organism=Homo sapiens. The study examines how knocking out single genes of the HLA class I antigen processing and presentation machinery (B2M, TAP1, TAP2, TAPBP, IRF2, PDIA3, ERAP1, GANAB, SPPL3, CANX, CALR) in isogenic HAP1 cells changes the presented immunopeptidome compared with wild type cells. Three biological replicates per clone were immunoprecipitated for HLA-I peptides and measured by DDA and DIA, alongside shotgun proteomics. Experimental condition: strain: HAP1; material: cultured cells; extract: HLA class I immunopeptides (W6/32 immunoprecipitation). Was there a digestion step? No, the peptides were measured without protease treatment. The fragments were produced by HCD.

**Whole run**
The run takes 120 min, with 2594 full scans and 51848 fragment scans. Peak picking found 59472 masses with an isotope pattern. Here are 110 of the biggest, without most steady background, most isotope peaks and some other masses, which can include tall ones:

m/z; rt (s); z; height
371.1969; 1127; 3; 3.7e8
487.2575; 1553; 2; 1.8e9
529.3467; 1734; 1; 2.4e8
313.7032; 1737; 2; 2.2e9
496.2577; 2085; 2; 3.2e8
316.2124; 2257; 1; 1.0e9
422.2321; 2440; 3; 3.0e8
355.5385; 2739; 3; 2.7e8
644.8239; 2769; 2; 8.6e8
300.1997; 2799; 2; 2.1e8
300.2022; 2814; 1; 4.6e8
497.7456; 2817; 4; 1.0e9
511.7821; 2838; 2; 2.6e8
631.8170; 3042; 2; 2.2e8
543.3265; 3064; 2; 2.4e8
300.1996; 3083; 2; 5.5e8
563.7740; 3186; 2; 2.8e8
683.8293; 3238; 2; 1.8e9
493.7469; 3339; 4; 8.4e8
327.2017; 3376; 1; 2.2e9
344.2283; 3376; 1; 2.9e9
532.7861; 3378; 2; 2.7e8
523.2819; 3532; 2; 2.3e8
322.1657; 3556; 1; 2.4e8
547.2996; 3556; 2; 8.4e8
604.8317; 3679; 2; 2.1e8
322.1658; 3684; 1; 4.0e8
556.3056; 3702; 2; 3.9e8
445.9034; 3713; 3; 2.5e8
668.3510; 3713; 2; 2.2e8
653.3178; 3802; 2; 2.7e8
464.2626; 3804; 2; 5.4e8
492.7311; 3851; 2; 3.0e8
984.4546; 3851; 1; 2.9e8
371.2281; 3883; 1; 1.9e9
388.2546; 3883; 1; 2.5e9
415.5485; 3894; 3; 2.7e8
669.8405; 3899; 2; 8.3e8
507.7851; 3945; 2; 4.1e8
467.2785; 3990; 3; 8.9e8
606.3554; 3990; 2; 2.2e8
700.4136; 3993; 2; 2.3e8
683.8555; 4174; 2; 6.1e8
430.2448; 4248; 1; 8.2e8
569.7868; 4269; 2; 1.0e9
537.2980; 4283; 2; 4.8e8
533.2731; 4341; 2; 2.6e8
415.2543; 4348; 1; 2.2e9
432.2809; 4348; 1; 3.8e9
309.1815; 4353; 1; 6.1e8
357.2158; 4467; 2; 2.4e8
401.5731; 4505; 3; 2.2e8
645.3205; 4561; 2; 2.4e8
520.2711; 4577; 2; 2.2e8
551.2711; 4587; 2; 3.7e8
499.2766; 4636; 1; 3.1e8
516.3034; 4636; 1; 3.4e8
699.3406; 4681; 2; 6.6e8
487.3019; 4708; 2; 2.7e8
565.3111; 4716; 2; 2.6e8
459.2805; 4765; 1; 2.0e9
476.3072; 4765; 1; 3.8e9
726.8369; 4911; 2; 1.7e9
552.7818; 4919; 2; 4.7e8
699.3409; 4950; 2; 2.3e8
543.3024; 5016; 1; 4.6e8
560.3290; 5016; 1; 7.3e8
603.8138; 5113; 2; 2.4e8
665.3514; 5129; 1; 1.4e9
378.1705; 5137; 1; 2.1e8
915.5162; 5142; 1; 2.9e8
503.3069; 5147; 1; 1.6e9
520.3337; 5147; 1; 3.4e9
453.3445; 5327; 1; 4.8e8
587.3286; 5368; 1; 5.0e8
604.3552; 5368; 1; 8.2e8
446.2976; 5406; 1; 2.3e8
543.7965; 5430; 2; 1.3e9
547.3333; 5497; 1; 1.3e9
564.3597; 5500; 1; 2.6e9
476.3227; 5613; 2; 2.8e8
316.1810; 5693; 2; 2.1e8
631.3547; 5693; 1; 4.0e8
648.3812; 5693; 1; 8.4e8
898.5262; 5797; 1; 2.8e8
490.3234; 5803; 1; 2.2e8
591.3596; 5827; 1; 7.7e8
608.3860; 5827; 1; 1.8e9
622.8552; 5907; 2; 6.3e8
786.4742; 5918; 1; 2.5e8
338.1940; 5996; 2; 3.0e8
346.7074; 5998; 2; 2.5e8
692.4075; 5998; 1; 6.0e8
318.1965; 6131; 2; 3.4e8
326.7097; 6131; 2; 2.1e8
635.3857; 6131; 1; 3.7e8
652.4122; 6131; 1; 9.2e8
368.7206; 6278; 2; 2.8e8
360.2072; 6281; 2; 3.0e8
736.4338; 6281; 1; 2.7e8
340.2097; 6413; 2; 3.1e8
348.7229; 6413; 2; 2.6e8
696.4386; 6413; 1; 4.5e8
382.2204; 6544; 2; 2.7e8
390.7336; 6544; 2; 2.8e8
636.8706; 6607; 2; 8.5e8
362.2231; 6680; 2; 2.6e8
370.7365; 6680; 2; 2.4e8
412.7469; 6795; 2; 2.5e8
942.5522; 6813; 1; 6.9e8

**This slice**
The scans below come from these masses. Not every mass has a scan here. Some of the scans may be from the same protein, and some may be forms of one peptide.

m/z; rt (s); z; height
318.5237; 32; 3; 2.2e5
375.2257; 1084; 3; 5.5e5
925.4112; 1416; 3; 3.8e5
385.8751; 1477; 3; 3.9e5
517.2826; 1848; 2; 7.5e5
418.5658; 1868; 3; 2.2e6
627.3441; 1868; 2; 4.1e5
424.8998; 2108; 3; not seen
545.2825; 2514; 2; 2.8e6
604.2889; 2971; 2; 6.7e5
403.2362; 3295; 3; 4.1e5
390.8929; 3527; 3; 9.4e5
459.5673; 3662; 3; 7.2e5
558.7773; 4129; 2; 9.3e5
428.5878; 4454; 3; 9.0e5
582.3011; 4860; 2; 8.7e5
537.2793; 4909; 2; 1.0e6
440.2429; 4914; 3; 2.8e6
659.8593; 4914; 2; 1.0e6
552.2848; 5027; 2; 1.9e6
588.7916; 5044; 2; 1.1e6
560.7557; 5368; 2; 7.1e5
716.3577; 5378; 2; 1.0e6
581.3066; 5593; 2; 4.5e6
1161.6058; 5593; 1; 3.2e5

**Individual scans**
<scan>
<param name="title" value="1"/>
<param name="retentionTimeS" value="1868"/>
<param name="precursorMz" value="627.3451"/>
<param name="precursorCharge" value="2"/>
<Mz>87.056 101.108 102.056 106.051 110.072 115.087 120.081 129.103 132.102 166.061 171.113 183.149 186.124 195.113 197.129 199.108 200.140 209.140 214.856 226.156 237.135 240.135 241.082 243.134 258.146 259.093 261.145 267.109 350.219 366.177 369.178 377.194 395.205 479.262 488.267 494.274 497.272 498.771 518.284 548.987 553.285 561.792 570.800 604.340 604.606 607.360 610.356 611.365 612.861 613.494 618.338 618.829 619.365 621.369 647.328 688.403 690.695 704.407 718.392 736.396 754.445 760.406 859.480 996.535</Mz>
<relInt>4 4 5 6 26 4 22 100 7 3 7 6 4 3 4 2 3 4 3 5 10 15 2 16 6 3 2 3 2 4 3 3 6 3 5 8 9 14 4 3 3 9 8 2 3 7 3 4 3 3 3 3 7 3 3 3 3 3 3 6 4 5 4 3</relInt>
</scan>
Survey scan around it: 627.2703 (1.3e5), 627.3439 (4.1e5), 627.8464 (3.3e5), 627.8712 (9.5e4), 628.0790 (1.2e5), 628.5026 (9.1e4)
Explained peaks: 101.11 [a1] | 102.06 [Imm-E] | 110.07 [Imm-H] | 132.10 [y1] | 240.14 [b2-H2O] | 243.13 [y2-H2O] | 258.15 [b2] | 261.15 [y2] | 350.22 [HVI internal] | 366.18 [EHV internal] | 377.19 [b3-H2O] | 395.21 [b3] | 479.26 [EHVI internal] | 488.27 [b8-H2O++] | 494.27 [b4] | 497.27 [b8++] | 498.77 [y8++] | 518.28 [y4] | 553.29 [b9-NH3++] | 561.79 [b9++] | 607.36 [b5] | 618.34 [precursor-H2O++] | 618.83 [precursor-NH3++] | 647.33 [y5] | 718.39 [b6-H2O] | 736.40 [b6] | 760.41 [y6] | 859.48 [y7] | 996.54 [y8]
Sequences that fit:
#1 KEHVIEKEEL [0.99]

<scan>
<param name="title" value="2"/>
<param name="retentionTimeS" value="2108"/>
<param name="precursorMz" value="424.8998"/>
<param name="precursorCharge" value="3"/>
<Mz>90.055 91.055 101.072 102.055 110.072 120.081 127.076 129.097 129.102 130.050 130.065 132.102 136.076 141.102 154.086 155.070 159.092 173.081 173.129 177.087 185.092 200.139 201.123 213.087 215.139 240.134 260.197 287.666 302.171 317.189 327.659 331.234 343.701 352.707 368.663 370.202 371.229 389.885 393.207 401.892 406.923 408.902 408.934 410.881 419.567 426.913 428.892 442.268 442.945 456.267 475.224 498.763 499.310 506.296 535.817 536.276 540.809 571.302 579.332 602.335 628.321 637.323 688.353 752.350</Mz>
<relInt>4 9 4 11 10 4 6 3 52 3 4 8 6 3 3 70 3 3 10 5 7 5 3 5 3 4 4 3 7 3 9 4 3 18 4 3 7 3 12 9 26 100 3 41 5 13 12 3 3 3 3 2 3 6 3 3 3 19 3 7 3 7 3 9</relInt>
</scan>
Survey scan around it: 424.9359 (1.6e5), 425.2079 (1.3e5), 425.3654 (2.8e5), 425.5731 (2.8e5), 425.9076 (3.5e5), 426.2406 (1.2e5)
Explained peaks: 101.07 [Imm-Q] | 102.06 [Imm-E] | 132.10 [y1] | 240.13 [b2-H2O] | 260.20 [y2] | 331.23 [y3] | 371.23 [b3] | 442.27 [b4]
Sequences that fit:
#1 KEIAENQEAKL [0.90]

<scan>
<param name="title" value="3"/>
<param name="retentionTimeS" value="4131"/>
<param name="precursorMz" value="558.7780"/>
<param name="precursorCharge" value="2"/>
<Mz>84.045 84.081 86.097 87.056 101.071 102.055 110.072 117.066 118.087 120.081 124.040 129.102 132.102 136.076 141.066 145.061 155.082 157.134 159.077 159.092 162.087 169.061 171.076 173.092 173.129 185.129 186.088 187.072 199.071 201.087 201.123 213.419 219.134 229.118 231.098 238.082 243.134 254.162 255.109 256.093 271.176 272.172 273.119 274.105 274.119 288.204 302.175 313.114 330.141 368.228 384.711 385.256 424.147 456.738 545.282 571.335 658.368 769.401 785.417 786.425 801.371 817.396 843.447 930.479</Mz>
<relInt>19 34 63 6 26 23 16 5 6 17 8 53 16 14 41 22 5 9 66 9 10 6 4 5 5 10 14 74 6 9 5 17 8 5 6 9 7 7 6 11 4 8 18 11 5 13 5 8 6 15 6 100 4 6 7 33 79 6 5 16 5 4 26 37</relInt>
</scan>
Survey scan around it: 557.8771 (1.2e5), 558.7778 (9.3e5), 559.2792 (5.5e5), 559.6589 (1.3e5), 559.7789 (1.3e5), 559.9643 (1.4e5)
Explained peaks: 84.05 [Imm-E-H2O] | 86.10 [Imm-L/I] | 101.07 [Imm-Q] | 102.06 [Imm-E] | 117.07 [SG-CO internal] | 132.10 [y1] | 145.06 [SG internal] | 159.08 [a2] | 159.09 [Imm-W] | 169.06 [b2-H2O] | 186.09 [GQ internal] | 187.07 [b2] | 254.16 [PR internal] | 255.11 [SGQ-H2O internal] | 256.09 [b3-H2O] | 271.18 [y2-NH3] | 273.12 [SGQ internal] | 274.11 [b3] | 274.12 [SW internal] | 288.20 [y2] | 313.11 [b4-H2O] | 368.23 [y3-NH3] | 384.71 [y6-H2O++] | 385.26 [y3] | 456.74 [y8-H2O++] | 571.34 [y4] | 658.37 [y5] | 769.40 [y6-NH3] | 786.43 [y6] | 843.45 [y7] | 930.48 [y8]
Sequences that fit:
#1 GESGQSWPRL [0.99]

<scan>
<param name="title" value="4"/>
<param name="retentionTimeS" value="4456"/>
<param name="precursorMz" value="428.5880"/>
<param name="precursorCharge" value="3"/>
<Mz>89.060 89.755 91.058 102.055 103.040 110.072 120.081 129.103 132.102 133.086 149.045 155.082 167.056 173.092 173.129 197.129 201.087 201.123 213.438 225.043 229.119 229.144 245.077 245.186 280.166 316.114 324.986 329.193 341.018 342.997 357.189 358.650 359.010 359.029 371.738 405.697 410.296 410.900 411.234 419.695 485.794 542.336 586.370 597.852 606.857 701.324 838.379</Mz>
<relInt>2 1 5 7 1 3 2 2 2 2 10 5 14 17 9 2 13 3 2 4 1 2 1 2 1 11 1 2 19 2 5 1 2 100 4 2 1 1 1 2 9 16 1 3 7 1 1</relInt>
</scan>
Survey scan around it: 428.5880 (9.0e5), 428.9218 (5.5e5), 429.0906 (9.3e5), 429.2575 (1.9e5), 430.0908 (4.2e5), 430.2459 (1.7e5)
Explained peaks: 102.06 [Imm-E] | 132.10 [y1] | 173.09 [a2] | 201.09 [b2] | 245.19 [y2] | 371.74 [y6++] | 485.79 [y8++] | 542.34 [y9++] | 586.37 [y5] | 597.85 [y10-H2O++] | 606.86 [y10++]
Sequences that fit:
#1 AEIDLRQGRLL [0.99]

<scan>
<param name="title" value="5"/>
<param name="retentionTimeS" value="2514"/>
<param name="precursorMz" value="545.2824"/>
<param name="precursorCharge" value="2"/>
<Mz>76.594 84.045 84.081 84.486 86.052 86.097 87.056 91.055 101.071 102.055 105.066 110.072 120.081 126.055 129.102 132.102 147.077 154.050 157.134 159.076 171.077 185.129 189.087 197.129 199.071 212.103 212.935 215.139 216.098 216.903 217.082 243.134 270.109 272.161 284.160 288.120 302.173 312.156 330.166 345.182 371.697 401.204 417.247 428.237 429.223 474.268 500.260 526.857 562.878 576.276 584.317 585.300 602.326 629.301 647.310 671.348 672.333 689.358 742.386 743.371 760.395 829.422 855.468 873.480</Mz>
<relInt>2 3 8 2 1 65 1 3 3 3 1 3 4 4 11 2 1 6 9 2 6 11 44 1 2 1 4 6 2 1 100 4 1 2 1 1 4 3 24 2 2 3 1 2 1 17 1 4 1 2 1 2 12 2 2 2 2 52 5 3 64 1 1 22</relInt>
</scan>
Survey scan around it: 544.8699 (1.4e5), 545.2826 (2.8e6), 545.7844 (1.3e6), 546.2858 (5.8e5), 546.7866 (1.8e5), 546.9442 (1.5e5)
Explained peaks: 84.05 [Imm-E-H2O] | 86.10 [Imm-L/I] | 101.07 [Imm-Q] | 102.06 [Imm-E] | 132.10 [y1] | 157.13 [IA-CO internal] | 159.08 [AS internal] | 185.13 [IA internal] | 189.09 [a2] | 199.07 [b2-H2O] | 216.10 [SQ internal] | 217.08 [b2] | 243.13 [y2-H2O] | 272.16 [IAS internal] | 302.17 [a3] | 312.16 [b3-H2O] | 330.17 [b3] | 345.18 [y6++] | 371.70 [y7-H2O++] | 401.20 [b4] | 417.25 [y3] | 428.24 [y8-H2O++] | 429.22 [SQGR internal] | 474.27 [y4] | 584.32 [y5-H2O] | 585.30 [y5-NH3] | 602.33 [y5] | 671.35 [y6-H2O] | 672.33 [y6-NH3] | 689.36 [y6] | 742.39 [y7-H2O] | 743.37 [y7-NH3] | 760.40 [y7] | 829.42 [b8] | 855.47 [y8-H2O] | 873.48 [y8]
Sequences that fit:
#1 SEIASQGREL [0.99]

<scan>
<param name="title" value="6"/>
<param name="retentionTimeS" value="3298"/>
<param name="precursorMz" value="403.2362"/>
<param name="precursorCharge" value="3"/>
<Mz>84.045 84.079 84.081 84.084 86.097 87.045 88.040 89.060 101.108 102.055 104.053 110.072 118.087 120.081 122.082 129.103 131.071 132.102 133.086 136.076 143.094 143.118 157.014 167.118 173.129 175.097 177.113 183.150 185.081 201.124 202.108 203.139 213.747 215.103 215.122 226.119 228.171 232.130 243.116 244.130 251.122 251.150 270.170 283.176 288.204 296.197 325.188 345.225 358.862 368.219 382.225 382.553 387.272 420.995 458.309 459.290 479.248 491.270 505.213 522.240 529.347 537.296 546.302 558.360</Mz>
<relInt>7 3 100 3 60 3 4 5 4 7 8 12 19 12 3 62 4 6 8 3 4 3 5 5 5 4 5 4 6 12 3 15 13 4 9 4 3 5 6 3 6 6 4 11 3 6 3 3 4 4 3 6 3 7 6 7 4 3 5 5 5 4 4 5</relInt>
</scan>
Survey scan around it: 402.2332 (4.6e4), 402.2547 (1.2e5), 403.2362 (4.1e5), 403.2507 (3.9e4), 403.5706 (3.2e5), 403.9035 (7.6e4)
Explained peaks: 84.08 [Imm-K-NH3] | 88.04 [Imm-D] | 101.11 [a1] | 104.05 [Imm-M] | 118.09 [y1] | 120.08 [Imm-F] | 215.10 [y2-NH3] | 232.13 [y2] | 243.12 [b2-NH3] | 459.29 [y4] | 505.21 [b4-NH3] | 522.24 [b4] | 537.30 [b9-NH3++] | 558.36 [y5]
Sequences that fit:
#1 KMFDKVKVNV [0.90]

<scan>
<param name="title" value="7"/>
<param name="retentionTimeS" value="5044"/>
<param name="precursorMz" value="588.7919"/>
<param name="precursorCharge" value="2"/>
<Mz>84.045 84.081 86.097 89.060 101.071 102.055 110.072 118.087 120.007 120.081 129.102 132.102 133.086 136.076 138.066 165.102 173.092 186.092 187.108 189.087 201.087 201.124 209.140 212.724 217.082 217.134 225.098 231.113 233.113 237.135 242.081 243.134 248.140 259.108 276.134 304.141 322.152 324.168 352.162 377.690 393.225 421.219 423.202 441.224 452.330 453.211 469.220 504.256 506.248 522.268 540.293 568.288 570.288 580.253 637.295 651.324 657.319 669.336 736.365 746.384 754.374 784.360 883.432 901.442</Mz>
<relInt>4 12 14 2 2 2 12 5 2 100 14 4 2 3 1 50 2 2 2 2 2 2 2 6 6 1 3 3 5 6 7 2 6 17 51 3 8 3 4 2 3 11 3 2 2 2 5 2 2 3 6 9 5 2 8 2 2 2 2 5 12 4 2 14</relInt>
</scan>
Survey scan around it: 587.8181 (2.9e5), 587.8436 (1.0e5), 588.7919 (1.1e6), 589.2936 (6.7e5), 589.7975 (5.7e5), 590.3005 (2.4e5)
Explained peaks: 84.05 [Imm-Q-NH3] | 101.07 [Imm-Q] | 110.07 [Imm-H] | 118.09 [y1] | 120.08 [Imm-F] | 189.09 [TD-CO internal] | 201.12 [VT internal] | 209.14 [HV-CO internal] | 217.08 [TD internal] | 225.10 [SH internal] | 233.11 [y2] | 237.14 [HV internal] | 248.14 [a2] | 259.11 [b2-NH3] | 276.13 [b2] | 304.14 [PSH-H2O internal] | 322.15 [PSH internal] | 324.17 [SHV internal] | 377.69 [y7++] | 421.22 [PSHV internal] | 423.20 [b3] | 453.21 [HVTD internal] | 469.22 [FPSH internal] | 506.25 [y9-H2O++] | 522.27 [PSHVT internal] | 570.29 [y5] | 637.30 [PSHVTD internal] | 657.32 [y6] | 736.37 [y7-H2O] | 754.37 [y7] | 883.43 [y8-H2O] | 901.44 [y8]
Sequences that fit:
#1 FQFPSHVTDV [0.99]

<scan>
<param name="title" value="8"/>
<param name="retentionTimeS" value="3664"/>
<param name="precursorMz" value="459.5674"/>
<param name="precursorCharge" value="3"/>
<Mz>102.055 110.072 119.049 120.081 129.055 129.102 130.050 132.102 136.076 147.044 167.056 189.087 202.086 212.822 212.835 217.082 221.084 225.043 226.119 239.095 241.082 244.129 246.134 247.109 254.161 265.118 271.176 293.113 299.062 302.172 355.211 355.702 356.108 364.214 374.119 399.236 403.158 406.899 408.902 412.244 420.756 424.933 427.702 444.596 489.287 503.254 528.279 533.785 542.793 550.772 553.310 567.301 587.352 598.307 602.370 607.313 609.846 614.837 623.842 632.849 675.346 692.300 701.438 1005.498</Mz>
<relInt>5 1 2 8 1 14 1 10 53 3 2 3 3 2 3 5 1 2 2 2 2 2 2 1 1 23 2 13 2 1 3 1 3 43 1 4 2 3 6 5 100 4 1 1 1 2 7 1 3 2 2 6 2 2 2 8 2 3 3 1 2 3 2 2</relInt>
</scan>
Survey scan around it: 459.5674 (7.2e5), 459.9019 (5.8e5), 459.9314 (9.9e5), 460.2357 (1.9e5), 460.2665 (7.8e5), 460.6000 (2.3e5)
Explained peaks: 102.06 [Imm-E] | 132.10 [y1] | 136.08 [Imm-Y] | 254.16 [PR internal] | 265.12 [a2] | 271.18 [y2-NH3] | 293.11 [b2] | 356.11 [EED-H2O internal] | 374.12 [EED internal] | 412.24 [y7-NH3++] | 420.76 [y7++] | 533.79 [y9-H2O++] | 542.79 [y9++] | 553.31 [PREAV internal] | 587.35 [y5] | 598.31 [y10-H2O++] | 607.31 [y10++]
Sequences that fit:
#1 YEEDPREAVRL [0.99]

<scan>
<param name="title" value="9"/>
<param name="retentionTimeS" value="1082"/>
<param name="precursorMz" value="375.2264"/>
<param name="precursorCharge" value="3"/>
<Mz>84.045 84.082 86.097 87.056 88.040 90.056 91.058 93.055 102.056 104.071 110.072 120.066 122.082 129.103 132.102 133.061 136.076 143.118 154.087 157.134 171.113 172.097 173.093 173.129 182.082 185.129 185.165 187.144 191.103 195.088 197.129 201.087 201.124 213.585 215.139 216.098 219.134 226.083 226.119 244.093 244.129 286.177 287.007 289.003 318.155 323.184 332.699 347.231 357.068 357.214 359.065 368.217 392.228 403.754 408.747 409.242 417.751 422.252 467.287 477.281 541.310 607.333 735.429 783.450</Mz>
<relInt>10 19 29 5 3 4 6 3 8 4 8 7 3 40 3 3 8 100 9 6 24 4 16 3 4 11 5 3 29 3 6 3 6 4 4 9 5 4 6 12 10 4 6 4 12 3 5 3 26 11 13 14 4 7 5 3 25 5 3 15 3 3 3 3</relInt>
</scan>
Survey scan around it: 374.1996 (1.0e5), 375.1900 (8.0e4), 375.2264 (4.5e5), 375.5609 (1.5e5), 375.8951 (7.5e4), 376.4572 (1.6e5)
Explained peaks: 84.08 [Imm-K-NH3] | 86.10 [Imm-L/I] | 87.06 [Imm-N] | 102.06 [y1-H2O] | 110.07 [Imm-H] | 120.07 [y1] | 143.12 [a2] | 171.11 [b2] | 201.12 [y2-H2O] | 219.13 [y2] | 323.18 [KGH internal] | 347.23 [y3] | 392.23 [y7++] | 422.25 [GHKV internal] | 477.28 [y9++] | 541.31 [y5] | 783.45 [y7]
Sequences that fit:
#1 AVGLNKGHKVT [0.95]

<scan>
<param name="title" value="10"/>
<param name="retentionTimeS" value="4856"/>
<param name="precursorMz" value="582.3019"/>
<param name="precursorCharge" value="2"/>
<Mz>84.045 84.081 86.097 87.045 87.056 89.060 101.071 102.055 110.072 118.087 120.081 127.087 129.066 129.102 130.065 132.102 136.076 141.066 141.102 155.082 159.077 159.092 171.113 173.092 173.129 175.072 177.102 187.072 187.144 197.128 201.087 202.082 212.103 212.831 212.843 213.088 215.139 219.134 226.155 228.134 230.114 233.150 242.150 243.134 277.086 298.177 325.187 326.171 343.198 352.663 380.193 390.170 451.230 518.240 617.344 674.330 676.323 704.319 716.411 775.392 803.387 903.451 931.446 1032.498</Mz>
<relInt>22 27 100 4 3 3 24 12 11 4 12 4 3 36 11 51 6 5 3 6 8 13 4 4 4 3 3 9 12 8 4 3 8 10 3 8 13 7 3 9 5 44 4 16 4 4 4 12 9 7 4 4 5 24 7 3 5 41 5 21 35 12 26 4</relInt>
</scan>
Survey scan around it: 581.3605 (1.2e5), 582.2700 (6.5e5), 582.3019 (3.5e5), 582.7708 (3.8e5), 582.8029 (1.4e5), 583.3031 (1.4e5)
Explained peaks: 84.05 [Imm-E-H2O] | 86.10 [Imm-L/I] | 101.07 [Imm-Q] | 102.06 [Imm-E] | 132.10 [y1] | 159.09 [Imm-W] | 212.10 [QT-H2O internal] | 215.14 [y2-H2O] | 228.13 [VQ internal] | 230.11 [QT internal] | 233.15 [y2] | 343.20 [y3-H2O] | 352.66 [b5++] | 518.24 [b4] | 676.32 [a5] | 704.32 [b5] | 775.39 [y6] | 803.39 [b6] | 903.45 [a7] | 931.45 [b7] | 1032.50 [b8]
Sequences that fit:
#1 RTMEWVQTI [0.95]

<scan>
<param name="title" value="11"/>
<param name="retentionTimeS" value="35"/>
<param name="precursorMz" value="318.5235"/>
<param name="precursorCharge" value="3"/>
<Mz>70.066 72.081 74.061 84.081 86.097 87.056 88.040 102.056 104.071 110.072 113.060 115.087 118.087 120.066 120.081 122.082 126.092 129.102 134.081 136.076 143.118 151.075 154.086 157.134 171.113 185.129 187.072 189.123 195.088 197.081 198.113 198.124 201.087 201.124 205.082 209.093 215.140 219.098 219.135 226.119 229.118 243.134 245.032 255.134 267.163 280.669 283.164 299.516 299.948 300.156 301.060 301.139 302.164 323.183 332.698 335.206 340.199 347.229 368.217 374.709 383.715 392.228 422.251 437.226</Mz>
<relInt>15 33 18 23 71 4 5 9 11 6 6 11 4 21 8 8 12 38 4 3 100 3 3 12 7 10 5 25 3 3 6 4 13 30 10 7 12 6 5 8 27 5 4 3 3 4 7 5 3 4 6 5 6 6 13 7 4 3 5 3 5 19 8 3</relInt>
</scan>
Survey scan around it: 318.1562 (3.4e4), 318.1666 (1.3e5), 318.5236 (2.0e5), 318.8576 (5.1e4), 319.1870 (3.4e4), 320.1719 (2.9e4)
Compared with scan 9, this peptide measures about 170.11 Da lighter. Shared peaks include scan 9's y1, y2, y3 and y7++.
Explained peaks: 72.08 [Imm-V] | 74.06 [Imm-T] | 84.08 [Imm-K-NH3] | 86.10 [Imm-L/I] | 87.06 [Imm-N] | 102.06 [y1-H2O] | 110.07 [Imm-H] | 120.07 [y1] | 143.12 [a2] | 171.11 [b2] | 195.09 [GH internal] | 198.12 [b4-H2O++] | 201.12 [y2-H2O] | 219.14 [y2] | 299.52 [y8+++] | 323.18 [KGH internal] | 335.21 [y6++] | 347.23 [y3] | 368.22 [b7++] | 383.72 [y7-NH3++] | 392.23 [y7++] | 422.25 [GHKV internal] | 437.23 [NKGH internal]
Sequences that fit:
#1 GLNKGHKVT [0.98]

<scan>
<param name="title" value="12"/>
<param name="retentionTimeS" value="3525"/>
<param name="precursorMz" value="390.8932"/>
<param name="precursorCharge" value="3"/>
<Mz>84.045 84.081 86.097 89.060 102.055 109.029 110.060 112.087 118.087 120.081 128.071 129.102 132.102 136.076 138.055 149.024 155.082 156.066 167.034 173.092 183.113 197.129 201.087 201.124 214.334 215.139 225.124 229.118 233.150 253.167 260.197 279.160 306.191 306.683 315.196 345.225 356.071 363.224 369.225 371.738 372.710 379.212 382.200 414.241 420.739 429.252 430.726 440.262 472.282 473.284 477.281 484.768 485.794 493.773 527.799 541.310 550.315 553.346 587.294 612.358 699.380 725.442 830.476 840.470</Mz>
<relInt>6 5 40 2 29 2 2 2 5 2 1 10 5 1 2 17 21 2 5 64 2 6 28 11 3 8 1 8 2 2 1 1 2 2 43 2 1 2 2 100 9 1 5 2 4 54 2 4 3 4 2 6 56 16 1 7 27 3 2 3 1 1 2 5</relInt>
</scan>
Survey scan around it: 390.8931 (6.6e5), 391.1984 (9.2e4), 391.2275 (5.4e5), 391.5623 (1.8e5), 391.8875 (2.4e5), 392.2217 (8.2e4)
Relative to scan 4, this peptide measures about 113.08 Da lighter. Shared peaks include that scan's b2 and y1. Shifted by that mass, divided by the ion's charge: that scan's y5 to 473.28 (y4 here), y6++ to 315.20 (y5++ here), y8++ to 429.25 (y7++ here), y9++ to 485.79 (y8++ here), y10++ to 550.32 (y9++ here).
Explained peaks: 84.05 [Imm-E-H2O] | 86.10 [Imm-L/I] | 102.06 [Imm-E] | 112.09 [Imm-R-NH3] | 132.10 [y1] | 173.09 [a2] | 201.09 [b2] | 201.12 [ID-CO internal] | 229.12 [ID internal] | 306.68 [y5-NH3++] | 315.20 [y5++] | 345.23 [y3] | 363.22 [y6-NH3++] | 371.74 [y6++] | 420.74 [y7-NH3++] | 429.25 [y7++] | 473.28 [y4] | 477.28 [y8-NH3++] | 485.79 [y8++] | 541.31 [y9-H2O++] | 550.32 [y9++] | 612.36 [y5-NH3] | 725.44 [y6-NH3] | 840.47 [y7-NH3]
Sequences that fit:
#1 AEIDLRQGRL [0.99]

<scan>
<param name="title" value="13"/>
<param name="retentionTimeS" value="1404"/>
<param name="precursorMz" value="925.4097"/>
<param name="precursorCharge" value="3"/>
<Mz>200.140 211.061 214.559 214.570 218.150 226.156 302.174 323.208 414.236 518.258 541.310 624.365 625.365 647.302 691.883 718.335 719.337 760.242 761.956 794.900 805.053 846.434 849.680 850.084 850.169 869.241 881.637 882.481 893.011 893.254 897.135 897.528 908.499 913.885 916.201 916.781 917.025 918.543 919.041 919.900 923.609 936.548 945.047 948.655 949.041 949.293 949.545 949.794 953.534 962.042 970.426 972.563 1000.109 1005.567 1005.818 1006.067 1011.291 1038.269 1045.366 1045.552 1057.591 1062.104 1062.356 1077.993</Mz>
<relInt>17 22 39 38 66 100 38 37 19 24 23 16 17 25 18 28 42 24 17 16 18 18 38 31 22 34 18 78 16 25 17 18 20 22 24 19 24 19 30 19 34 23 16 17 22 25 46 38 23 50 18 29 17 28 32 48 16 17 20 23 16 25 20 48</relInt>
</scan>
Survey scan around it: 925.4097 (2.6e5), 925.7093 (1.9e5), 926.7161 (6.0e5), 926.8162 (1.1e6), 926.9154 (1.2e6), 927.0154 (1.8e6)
Explained peaks: no ion series assigned
Sequences that fit: no confident match

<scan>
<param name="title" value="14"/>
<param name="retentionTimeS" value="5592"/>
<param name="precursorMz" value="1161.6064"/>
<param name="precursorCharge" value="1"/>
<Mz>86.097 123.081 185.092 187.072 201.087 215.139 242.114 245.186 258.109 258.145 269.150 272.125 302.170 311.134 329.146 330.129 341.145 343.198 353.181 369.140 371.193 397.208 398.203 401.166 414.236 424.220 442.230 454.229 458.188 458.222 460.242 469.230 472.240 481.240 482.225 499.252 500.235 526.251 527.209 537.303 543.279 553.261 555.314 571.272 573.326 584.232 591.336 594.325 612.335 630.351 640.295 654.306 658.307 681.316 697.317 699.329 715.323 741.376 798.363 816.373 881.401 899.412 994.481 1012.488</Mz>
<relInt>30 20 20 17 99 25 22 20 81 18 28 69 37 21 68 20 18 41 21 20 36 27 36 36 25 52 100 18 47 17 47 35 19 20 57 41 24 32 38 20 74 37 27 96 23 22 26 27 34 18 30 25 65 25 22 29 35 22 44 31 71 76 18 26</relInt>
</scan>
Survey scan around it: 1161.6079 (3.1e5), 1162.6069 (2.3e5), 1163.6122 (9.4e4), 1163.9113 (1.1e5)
Explained peaks: 86.10 [Imm-L/I] | 201.09 [b2] | 245.19 [y2] | 258.11 [AEG internal] | 258.15 [GLS internal] | 272.13 [b3] | 330.13 [EAE internal] | 371.19 [AEGL internal] | 401.17 [b4] | 458.19 [b5] | 543.28 [a6] | 553.26 [b6-H2O] | 571.27 [b6] | 573.33 [y6-H2O] | 591.34 [y6] | 640.30 [b7-H2O] | 658.31 [b7] | 697.32 [b8-H2O] | 715.32 [b8] | 798.36 [b9-H2O] | 816.37 [b9] | 899.41 [b10-H2O] | 1012.49 [b11-H2O]
Sequences that fit:
#1 AEAEGLSGTTLL [0.99]

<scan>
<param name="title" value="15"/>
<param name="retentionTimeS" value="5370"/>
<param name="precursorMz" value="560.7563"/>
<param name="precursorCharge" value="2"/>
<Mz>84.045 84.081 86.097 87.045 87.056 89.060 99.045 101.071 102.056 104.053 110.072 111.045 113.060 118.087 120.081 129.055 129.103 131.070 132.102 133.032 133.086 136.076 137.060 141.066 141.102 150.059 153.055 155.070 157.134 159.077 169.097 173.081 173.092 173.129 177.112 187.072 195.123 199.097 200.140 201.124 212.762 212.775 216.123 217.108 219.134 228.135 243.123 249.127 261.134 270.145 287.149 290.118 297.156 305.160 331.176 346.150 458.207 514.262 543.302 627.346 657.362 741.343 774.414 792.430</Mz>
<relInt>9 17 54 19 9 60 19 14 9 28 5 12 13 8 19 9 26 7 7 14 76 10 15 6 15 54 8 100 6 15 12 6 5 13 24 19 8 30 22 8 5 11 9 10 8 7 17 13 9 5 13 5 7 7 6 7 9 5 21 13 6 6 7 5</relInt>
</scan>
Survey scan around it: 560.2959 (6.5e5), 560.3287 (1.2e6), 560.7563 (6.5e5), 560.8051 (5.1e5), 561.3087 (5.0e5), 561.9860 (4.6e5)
Explained peaks: 84.05 [Imm-E-H2O] | 86.10 [Imm-L/I] | 102.06 [Imm-E] | 104.05 [Imm-M] | 150.06 [y1] | 159.08 [a2] | 187.07 [b2] | 249.13 [y2] | 741.34 [b8]
Sequences that fit:
#1 GEIDPATGMVM [0.90]

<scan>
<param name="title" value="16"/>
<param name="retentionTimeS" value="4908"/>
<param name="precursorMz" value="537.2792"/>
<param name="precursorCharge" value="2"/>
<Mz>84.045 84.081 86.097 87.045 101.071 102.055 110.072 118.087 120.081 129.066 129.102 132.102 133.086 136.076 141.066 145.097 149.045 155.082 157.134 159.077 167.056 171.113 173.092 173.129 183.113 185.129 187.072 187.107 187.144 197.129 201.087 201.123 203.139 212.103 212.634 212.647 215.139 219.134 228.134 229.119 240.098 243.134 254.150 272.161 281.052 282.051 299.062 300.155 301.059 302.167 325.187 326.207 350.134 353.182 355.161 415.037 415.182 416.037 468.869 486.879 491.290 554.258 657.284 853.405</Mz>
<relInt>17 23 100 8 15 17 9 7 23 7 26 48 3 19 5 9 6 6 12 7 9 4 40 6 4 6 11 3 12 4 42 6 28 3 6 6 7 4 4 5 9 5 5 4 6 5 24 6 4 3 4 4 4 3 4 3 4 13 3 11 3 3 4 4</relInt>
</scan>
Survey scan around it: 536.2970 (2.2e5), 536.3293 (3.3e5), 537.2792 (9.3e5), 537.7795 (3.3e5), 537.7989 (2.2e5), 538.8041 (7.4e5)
Explained peaks: no ion series assigned
Sequences that fit: unidentified

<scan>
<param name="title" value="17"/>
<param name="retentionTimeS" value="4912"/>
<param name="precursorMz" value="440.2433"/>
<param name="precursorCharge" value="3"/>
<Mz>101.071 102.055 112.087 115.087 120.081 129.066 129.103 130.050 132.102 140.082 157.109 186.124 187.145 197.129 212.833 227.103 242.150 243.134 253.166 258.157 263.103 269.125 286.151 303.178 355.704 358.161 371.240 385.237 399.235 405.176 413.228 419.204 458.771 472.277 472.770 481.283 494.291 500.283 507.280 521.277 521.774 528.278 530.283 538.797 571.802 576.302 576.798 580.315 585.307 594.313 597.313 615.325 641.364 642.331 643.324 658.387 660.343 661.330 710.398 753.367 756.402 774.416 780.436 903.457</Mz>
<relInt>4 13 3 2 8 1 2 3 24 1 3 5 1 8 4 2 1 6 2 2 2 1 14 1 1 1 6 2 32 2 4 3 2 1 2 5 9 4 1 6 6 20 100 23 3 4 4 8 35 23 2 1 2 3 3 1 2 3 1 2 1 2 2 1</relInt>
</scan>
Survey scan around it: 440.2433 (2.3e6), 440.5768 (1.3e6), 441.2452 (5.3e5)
Explained peaks: 101.07 [Imm-Q] | 102.06 [Imm-E] | 112.09 [Imm-R-NH3] | 120.08 [Imm-F] | 132.10 [y1] | 242.15 [y2-H2O] | 243.13 [y2-NH3] | 258.16 [a2] | 263.10 [FD internal] | 269.13 [b2-NH3] | 286.15 [b2] | 358.16 [y3-NH3] | 371.24 [a3] | 399.24 [b3] | 419.20 [RFD internal] | 472.77 [b7++] | 500.28 [a4] | 521.28 [b8-H2O++] | 521.77 [b8-NH3++] | 528.28 [b4] | 530.28 [b8++] | 585.31 [b9-H2O++] | 594.31 [b9++] | 641.36 [b5] | 660.34 [y5-H2O] | 661.33 [y5-NH3] | 774.42 [y6-NH3] | 780.44 [b6-NH3] | 903.46 [y7-NH3]
Sequences that fit:
#1 REIEIRFDQL [0.99]

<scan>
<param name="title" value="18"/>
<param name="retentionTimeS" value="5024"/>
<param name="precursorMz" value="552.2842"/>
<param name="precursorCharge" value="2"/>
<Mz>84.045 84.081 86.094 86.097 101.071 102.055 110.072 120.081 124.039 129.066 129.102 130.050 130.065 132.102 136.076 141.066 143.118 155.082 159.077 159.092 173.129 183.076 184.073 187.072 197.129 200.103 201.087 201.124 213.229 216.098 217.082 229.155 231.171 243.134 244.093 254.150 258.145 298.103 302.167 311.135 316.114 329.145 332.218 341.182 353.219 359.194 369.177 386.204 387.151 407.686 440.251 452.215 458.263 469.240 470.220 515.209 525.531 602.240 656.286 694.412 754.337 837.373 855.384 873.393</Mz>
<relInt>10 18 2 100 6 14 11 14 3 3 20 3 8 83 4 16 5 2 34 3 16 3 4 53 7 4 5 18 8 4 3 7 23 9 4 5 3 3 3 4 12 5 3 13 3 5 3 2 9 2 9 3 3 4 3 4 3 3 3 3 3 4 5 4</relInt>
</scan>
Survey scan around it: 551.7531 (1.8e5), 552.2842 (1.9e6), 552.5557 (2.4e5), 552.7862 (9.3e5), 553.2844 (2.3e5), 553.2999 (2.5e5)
Explained peaks: 84.05 [Imm-E-H2O] | 86.10 [Imm-L/I] | 101.07 [Imm-Q] | 102.06 [Imm-E] | 132.10 [y1] | 159.08 [a2] | 173.13 [TV-CO internal] | 183.08 [EA-H2O internal] | 187.07 [b2] | 200.10 [AQ internal] | 201.09 [EA internal] | 201.12 [TV internal] | 216.10 [QS internal] | 231.17 [y2] | 258.15 [SGL internal] | 298.10 [b3-H2O] | 311.14 [EAQ-H2O internal] | 316.11 [b3] | 329.15 [EAQ internal] | 332.22 [y3] | 359.19 [SGLT internal] | 386.20 [QSGL internal] | 387.15 [b4] | 515.21 [b5] | 602.24 [b6] | 754.34 [b8-H2O] | 855.38 [b9-H2O] | 873.39 [b9]
Sequences that fit:
#1 GEEAQSGLTVL [0.99]

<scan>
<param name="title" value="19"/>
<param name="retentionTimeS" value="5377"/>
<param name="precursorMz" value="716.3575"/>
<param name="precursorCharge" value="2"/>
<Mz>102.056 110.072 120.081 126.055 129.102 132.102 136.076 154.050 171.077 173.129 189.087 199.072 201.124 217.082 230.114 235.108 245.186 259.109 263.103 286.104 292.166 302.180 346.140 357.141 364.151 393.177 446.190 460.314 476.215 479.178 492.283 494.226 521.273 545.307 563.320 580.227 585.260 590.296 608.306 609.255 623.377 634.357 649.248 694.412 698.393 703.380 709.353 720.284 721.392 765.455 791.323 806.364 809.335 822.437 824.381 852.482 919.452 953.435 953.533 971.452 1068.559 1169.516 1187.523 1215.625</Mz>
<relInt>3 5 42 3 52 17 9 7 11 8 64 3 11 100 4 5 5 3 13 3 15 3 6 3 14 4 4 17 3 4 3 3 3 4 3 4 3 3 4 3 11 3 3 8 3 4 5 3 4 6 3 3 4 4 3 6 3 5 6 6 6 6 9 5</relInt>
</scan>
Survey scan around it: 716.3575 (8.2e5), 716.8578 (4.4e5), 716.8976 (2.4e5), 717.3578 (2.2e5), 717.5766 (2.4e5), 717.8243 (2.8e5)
Explained peaks: 102.06 [Imm-E] | 120.08 [Imm-F] | 132.10 [y1] | 136.08 [Imm-Y] | 173.13 [SI-CO internal] | 189.09 [a2] | 199.07 [b2-H2O] | 201.12 [SI internal] | 217.08 [b2] | 230.11 [SAA internal] | 235.11 [AY internal] | 245.19 [y2] | 263.10 [FD internal] | 292.17 [YK internal] | 346.14 [b3-H2O] | 364.15 [b3] | 393.18 [SAAY internal] | 460.31 [y4] | 479.18 [b4] | 492.28 [YKSI internal] | 580.23 [b5] | 585.26 [b11-H2O++] | 623.38 [y5] | 649.25 [b6-H2O] | 694.41 [y6] | 720.28 [b7-H2O] | 765.46 [y7] | 791.32 [b8-H2O] | 809.34 [b8] | 852.48 [y8] | 953.53 [y9] | 1068.56 [y10] | 1169.52 [b11-H2O] | 1187.52 [b11] | 1215.63 [y11]
Sequences that fit:
#1 SEFDTSAAYKSIL [0.99]

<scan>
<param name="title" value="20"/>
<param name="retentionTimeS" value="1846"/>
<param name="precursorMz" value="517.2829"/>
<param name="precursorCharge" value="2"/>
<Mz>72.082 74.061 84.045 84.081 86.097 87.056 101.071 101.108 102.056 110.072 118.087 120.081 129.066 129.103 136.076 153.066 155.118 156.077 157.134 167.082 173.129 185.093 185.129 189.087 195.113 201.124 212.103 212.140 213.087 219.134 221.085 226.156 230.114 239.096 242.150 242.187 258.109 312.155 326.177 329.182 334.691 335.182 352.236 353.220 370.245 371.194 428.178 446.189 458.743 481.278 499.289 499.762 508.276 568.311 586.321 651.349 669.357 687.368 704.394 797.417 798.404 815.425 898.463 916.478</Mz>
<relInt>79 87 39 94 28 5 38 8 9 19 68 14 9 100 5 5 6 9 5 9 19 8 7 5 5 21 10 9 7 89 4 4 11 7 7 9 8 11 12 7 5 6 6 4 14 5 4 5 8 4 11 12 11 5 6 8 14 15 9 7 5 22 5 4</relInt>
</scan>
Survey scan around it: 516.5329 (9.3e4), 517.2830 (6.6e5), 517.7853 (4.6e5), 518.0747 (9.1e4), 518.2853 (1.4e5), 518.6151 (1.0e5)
Explained peaks: 72.08 [Imm-V] | 74.06 [Imm-T] | 84.05 [Imm-E-H2O] | 84.08 [Imm-K-NH3] | 86.10 [Imm-L/I] | 101.07 [Imm-Q] | 101.11 [a1] | 102.06 [Imm-E] | 118.09 [y1] | 189.09 [ST internal] | 201.12 [y2-H2O] | 212.10 [TQ-H2O internal] | 219.13 [y2] | 230.11 [TQ internal] | 242.15 [LQ internal] | 242.19 [b2] | 258.11 [QE internal] | 329.18 [y3-H2O] | 335.18 [b6-H2O++] | 352.24 [b3-H2O] | 353.22 [b3-NH3] | 370.25 [b3] | 371.19 [LQE internal] | 446.19 [QEST internal] | 458.74 [b8++] | 481.28 [b4-H2O] | 499.29 [b4] | 508.28 [precursor-H2O++] | 568.31 [b5-H2O] | 586.32 [b5] | 669.36 [b6-H2O] | 687.37 [b6] | 797.42 [b7-H2O] | 798.40 [b7-NH3] | 815.43 [b7] | 898.46 [b8-H2O] | 916.48 [b8]
Sequences that fit:
#1 KLQESTQTV [0.99]

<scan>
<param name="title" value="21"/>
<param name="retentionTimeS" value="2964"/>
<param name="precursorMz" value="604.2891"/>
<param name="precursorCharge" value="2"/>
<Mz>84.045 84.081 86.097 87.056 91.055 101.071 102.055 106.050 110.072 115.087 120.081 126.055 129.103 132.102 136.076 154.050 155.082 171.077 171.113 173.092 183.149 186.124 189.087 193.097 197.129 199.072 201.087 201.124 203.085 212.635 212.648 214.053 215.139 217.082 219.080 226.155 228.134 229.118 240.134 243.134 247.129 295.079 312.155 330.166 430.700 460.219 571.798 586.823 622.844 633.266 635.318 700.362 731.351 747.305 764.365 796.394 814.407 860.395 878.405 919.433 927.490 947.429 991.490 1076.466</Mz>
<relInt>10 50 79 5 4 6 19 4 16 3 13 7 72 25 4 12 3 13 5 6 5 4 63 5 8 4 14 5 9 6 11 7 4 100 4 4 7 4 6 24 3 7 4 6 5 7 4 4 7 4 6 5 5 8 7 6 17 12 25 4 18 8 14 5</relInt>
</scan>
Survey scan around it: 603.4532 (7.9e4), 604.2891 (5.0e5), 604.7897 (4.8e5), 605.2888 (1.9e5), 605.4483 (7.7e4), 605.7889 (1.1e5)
Explained peaks: 84.05 [Imm-E-H2O] | 86.10 [Imm-L/I] | 87.06 [Imm-N] | 102.06 [Imm-E] | 132.10 [y1] | 173.09 [AE-CO internal] | 189.09 [a2] | 199.07 [b2-H2O] | 201.09 [AE internal] | 217.08 [b2] | 219.08 [M[Oxidation]A internal] | 228.13 [LN internal] | 243.13 [y2-H2O] | 312.16 [b3-H2O] | 330.17 [b3] | 430.70 [y7-H2O++] | 635.32 [y5] | 700.36 [y6-CH4SO] | 764.37 [y6] | 814.41 [y7-CH4SO] | 860.40 [y7-H2O] | 878.41 [y7] | 919.43 [a8] | 927.49 [y8-CH4SO] | 947.43 [b8] | 991.49 [y8] | 1076.47 [b9]
Sequences that fit:
#1 SELNERM[Oxidation]AEL [0.99]

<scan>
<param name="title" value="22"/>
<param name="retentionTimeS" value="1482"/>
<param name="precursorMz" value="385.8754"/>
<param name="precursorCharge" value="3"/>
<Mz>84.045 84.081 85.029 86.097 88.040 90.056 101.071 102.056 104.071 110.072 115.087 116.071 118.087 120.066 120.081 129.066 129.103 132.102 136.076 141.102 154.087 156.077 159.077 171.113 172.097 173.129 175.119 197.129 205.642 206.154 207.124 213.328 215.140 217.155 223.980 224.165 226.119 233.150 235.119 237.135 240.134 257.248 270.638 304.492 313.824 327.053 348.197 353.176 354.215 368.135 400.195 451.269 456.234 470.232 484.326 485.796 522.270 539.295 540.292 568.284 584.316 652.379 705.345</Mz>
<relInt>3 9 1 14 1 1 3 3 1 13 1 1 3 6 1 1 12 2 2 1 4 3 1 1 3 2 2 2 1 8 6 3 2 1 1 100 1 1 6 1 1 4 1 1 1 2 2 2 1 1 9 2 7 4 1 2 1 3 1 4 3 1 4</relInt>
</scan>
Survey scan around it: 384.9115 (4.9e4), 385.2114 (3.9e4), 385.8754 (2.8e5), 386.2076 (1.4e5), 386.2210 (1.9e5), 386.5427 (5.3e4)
Explained peaks: 84.05 [Imm-Q-NH3] | 88.04 [Imm-D] | 101.07 [Imm-Q] | 110.07 [Imm-H] | 118.09 [y1] | 217.16 [y2] | 353.18 [b6++] | 354.22 [y3] | 400.20 [b3] | 451.27 [y4] | 470.23 [b8++] | 540.29 [a5] | 568.28 [b5] | 705.35 [b6]
Sequences that fit:
#1 RQDPAHPHVV [0.90]

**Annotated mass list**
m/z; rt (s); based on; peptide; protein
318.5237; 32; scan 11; GLNKGHKVT; RPL36
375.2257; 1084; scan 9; AVGLNKGHKVT; RPL36
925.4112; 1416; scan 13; not assigned; -
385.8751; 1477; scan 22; RQDPAHPHVV; WDR74
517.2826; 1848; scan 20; KLQESTQTV; CDC42BPB (or a close relative)
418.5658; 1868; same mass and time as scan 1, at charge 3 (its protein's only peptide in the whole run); KEHVIEKEEL; TRAK2 (rests on one peptide)
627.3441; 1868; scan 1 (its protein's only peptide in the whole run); KEHVIEKEEL; TRAK2 (rests on one peptide)
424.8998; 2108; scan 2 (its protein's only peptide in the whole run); KEIAENQEAKL; TP53BP2 (rests on one peptide)
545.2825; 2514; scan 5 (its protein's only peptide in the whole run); SEIASQGREL; UFSP2 (rests on one peptide)
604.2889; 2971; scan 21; SELNERM[Oxidation]AEL; CDC42BPB
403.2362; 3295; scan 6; KMFDKVKVNV; IQGAP2
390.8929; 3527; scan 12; AEIDLRQGRL; WDR74
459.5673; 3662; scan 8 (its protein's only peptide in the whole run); YEEDPREAVRL; ANKZF1 (rests on one peptide)
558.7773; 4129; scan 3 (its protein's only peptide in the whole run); GESGQSWPRL; PTGES3 (rests on one peptide)
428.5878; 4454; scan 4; AEIDLRQGRLL; WDR74
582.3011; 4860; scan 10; RTMEWVQTI; CDC42BPB
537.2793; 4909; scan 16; not assigned; -
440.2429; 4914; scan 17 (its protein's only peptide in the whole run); REIEIRFDQL; HJURP (rests on one peptide)
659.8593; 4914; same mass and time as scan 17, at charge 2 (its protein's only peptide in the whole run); REIEIRFDQL; HJURP (rests on one peptide)
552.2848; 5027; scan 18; GEEAQSGLTVL; DMXL1
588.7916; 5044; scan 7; FQFPSHVTDV; CDC42BPB
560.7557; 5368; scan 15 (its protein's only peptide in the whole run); GEIDPATGMVM; PTS (rests on one peptide)
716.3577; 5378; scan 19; SEFDTSAAYKSIL; DMXL1
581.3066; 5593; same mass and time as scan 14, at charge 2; AEAEGLSGTTLL; RABAC1
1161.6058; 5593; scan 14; AEAEGLSGTTLL; RABAC1

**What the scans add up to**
- Scans 4, 12 and 22: 3 peptides of WD repeat-containing protein 74 (WDR74, Q6RFH5). These scans cover residues 137-146 and 252-262 of its 385 residues.
- Scans 7, 10, 20 and 21: 4 peptides of Serine/threonine-protein kinase MRCK beta (CDC42BPB, Q9Y5S2). These scans cover residues 300-309, 460-468, 578-587 and 1490-1498 of its 1711 residues. 1 of the peptides could also come from a close relative.
- Scans 9 and 11: 2 peptides of Large ribosomal subunit protein eL36 (RPL36, Q9Y3U8). These scans cover residues 8-18 of its 105 residues.
- Scans 18 and 19: 2 peptides of DmX-like protein 1 (DMXL1, Q9Y485). These scans cover residues 1733-1745 and 2308-2318 of its 3027 residues.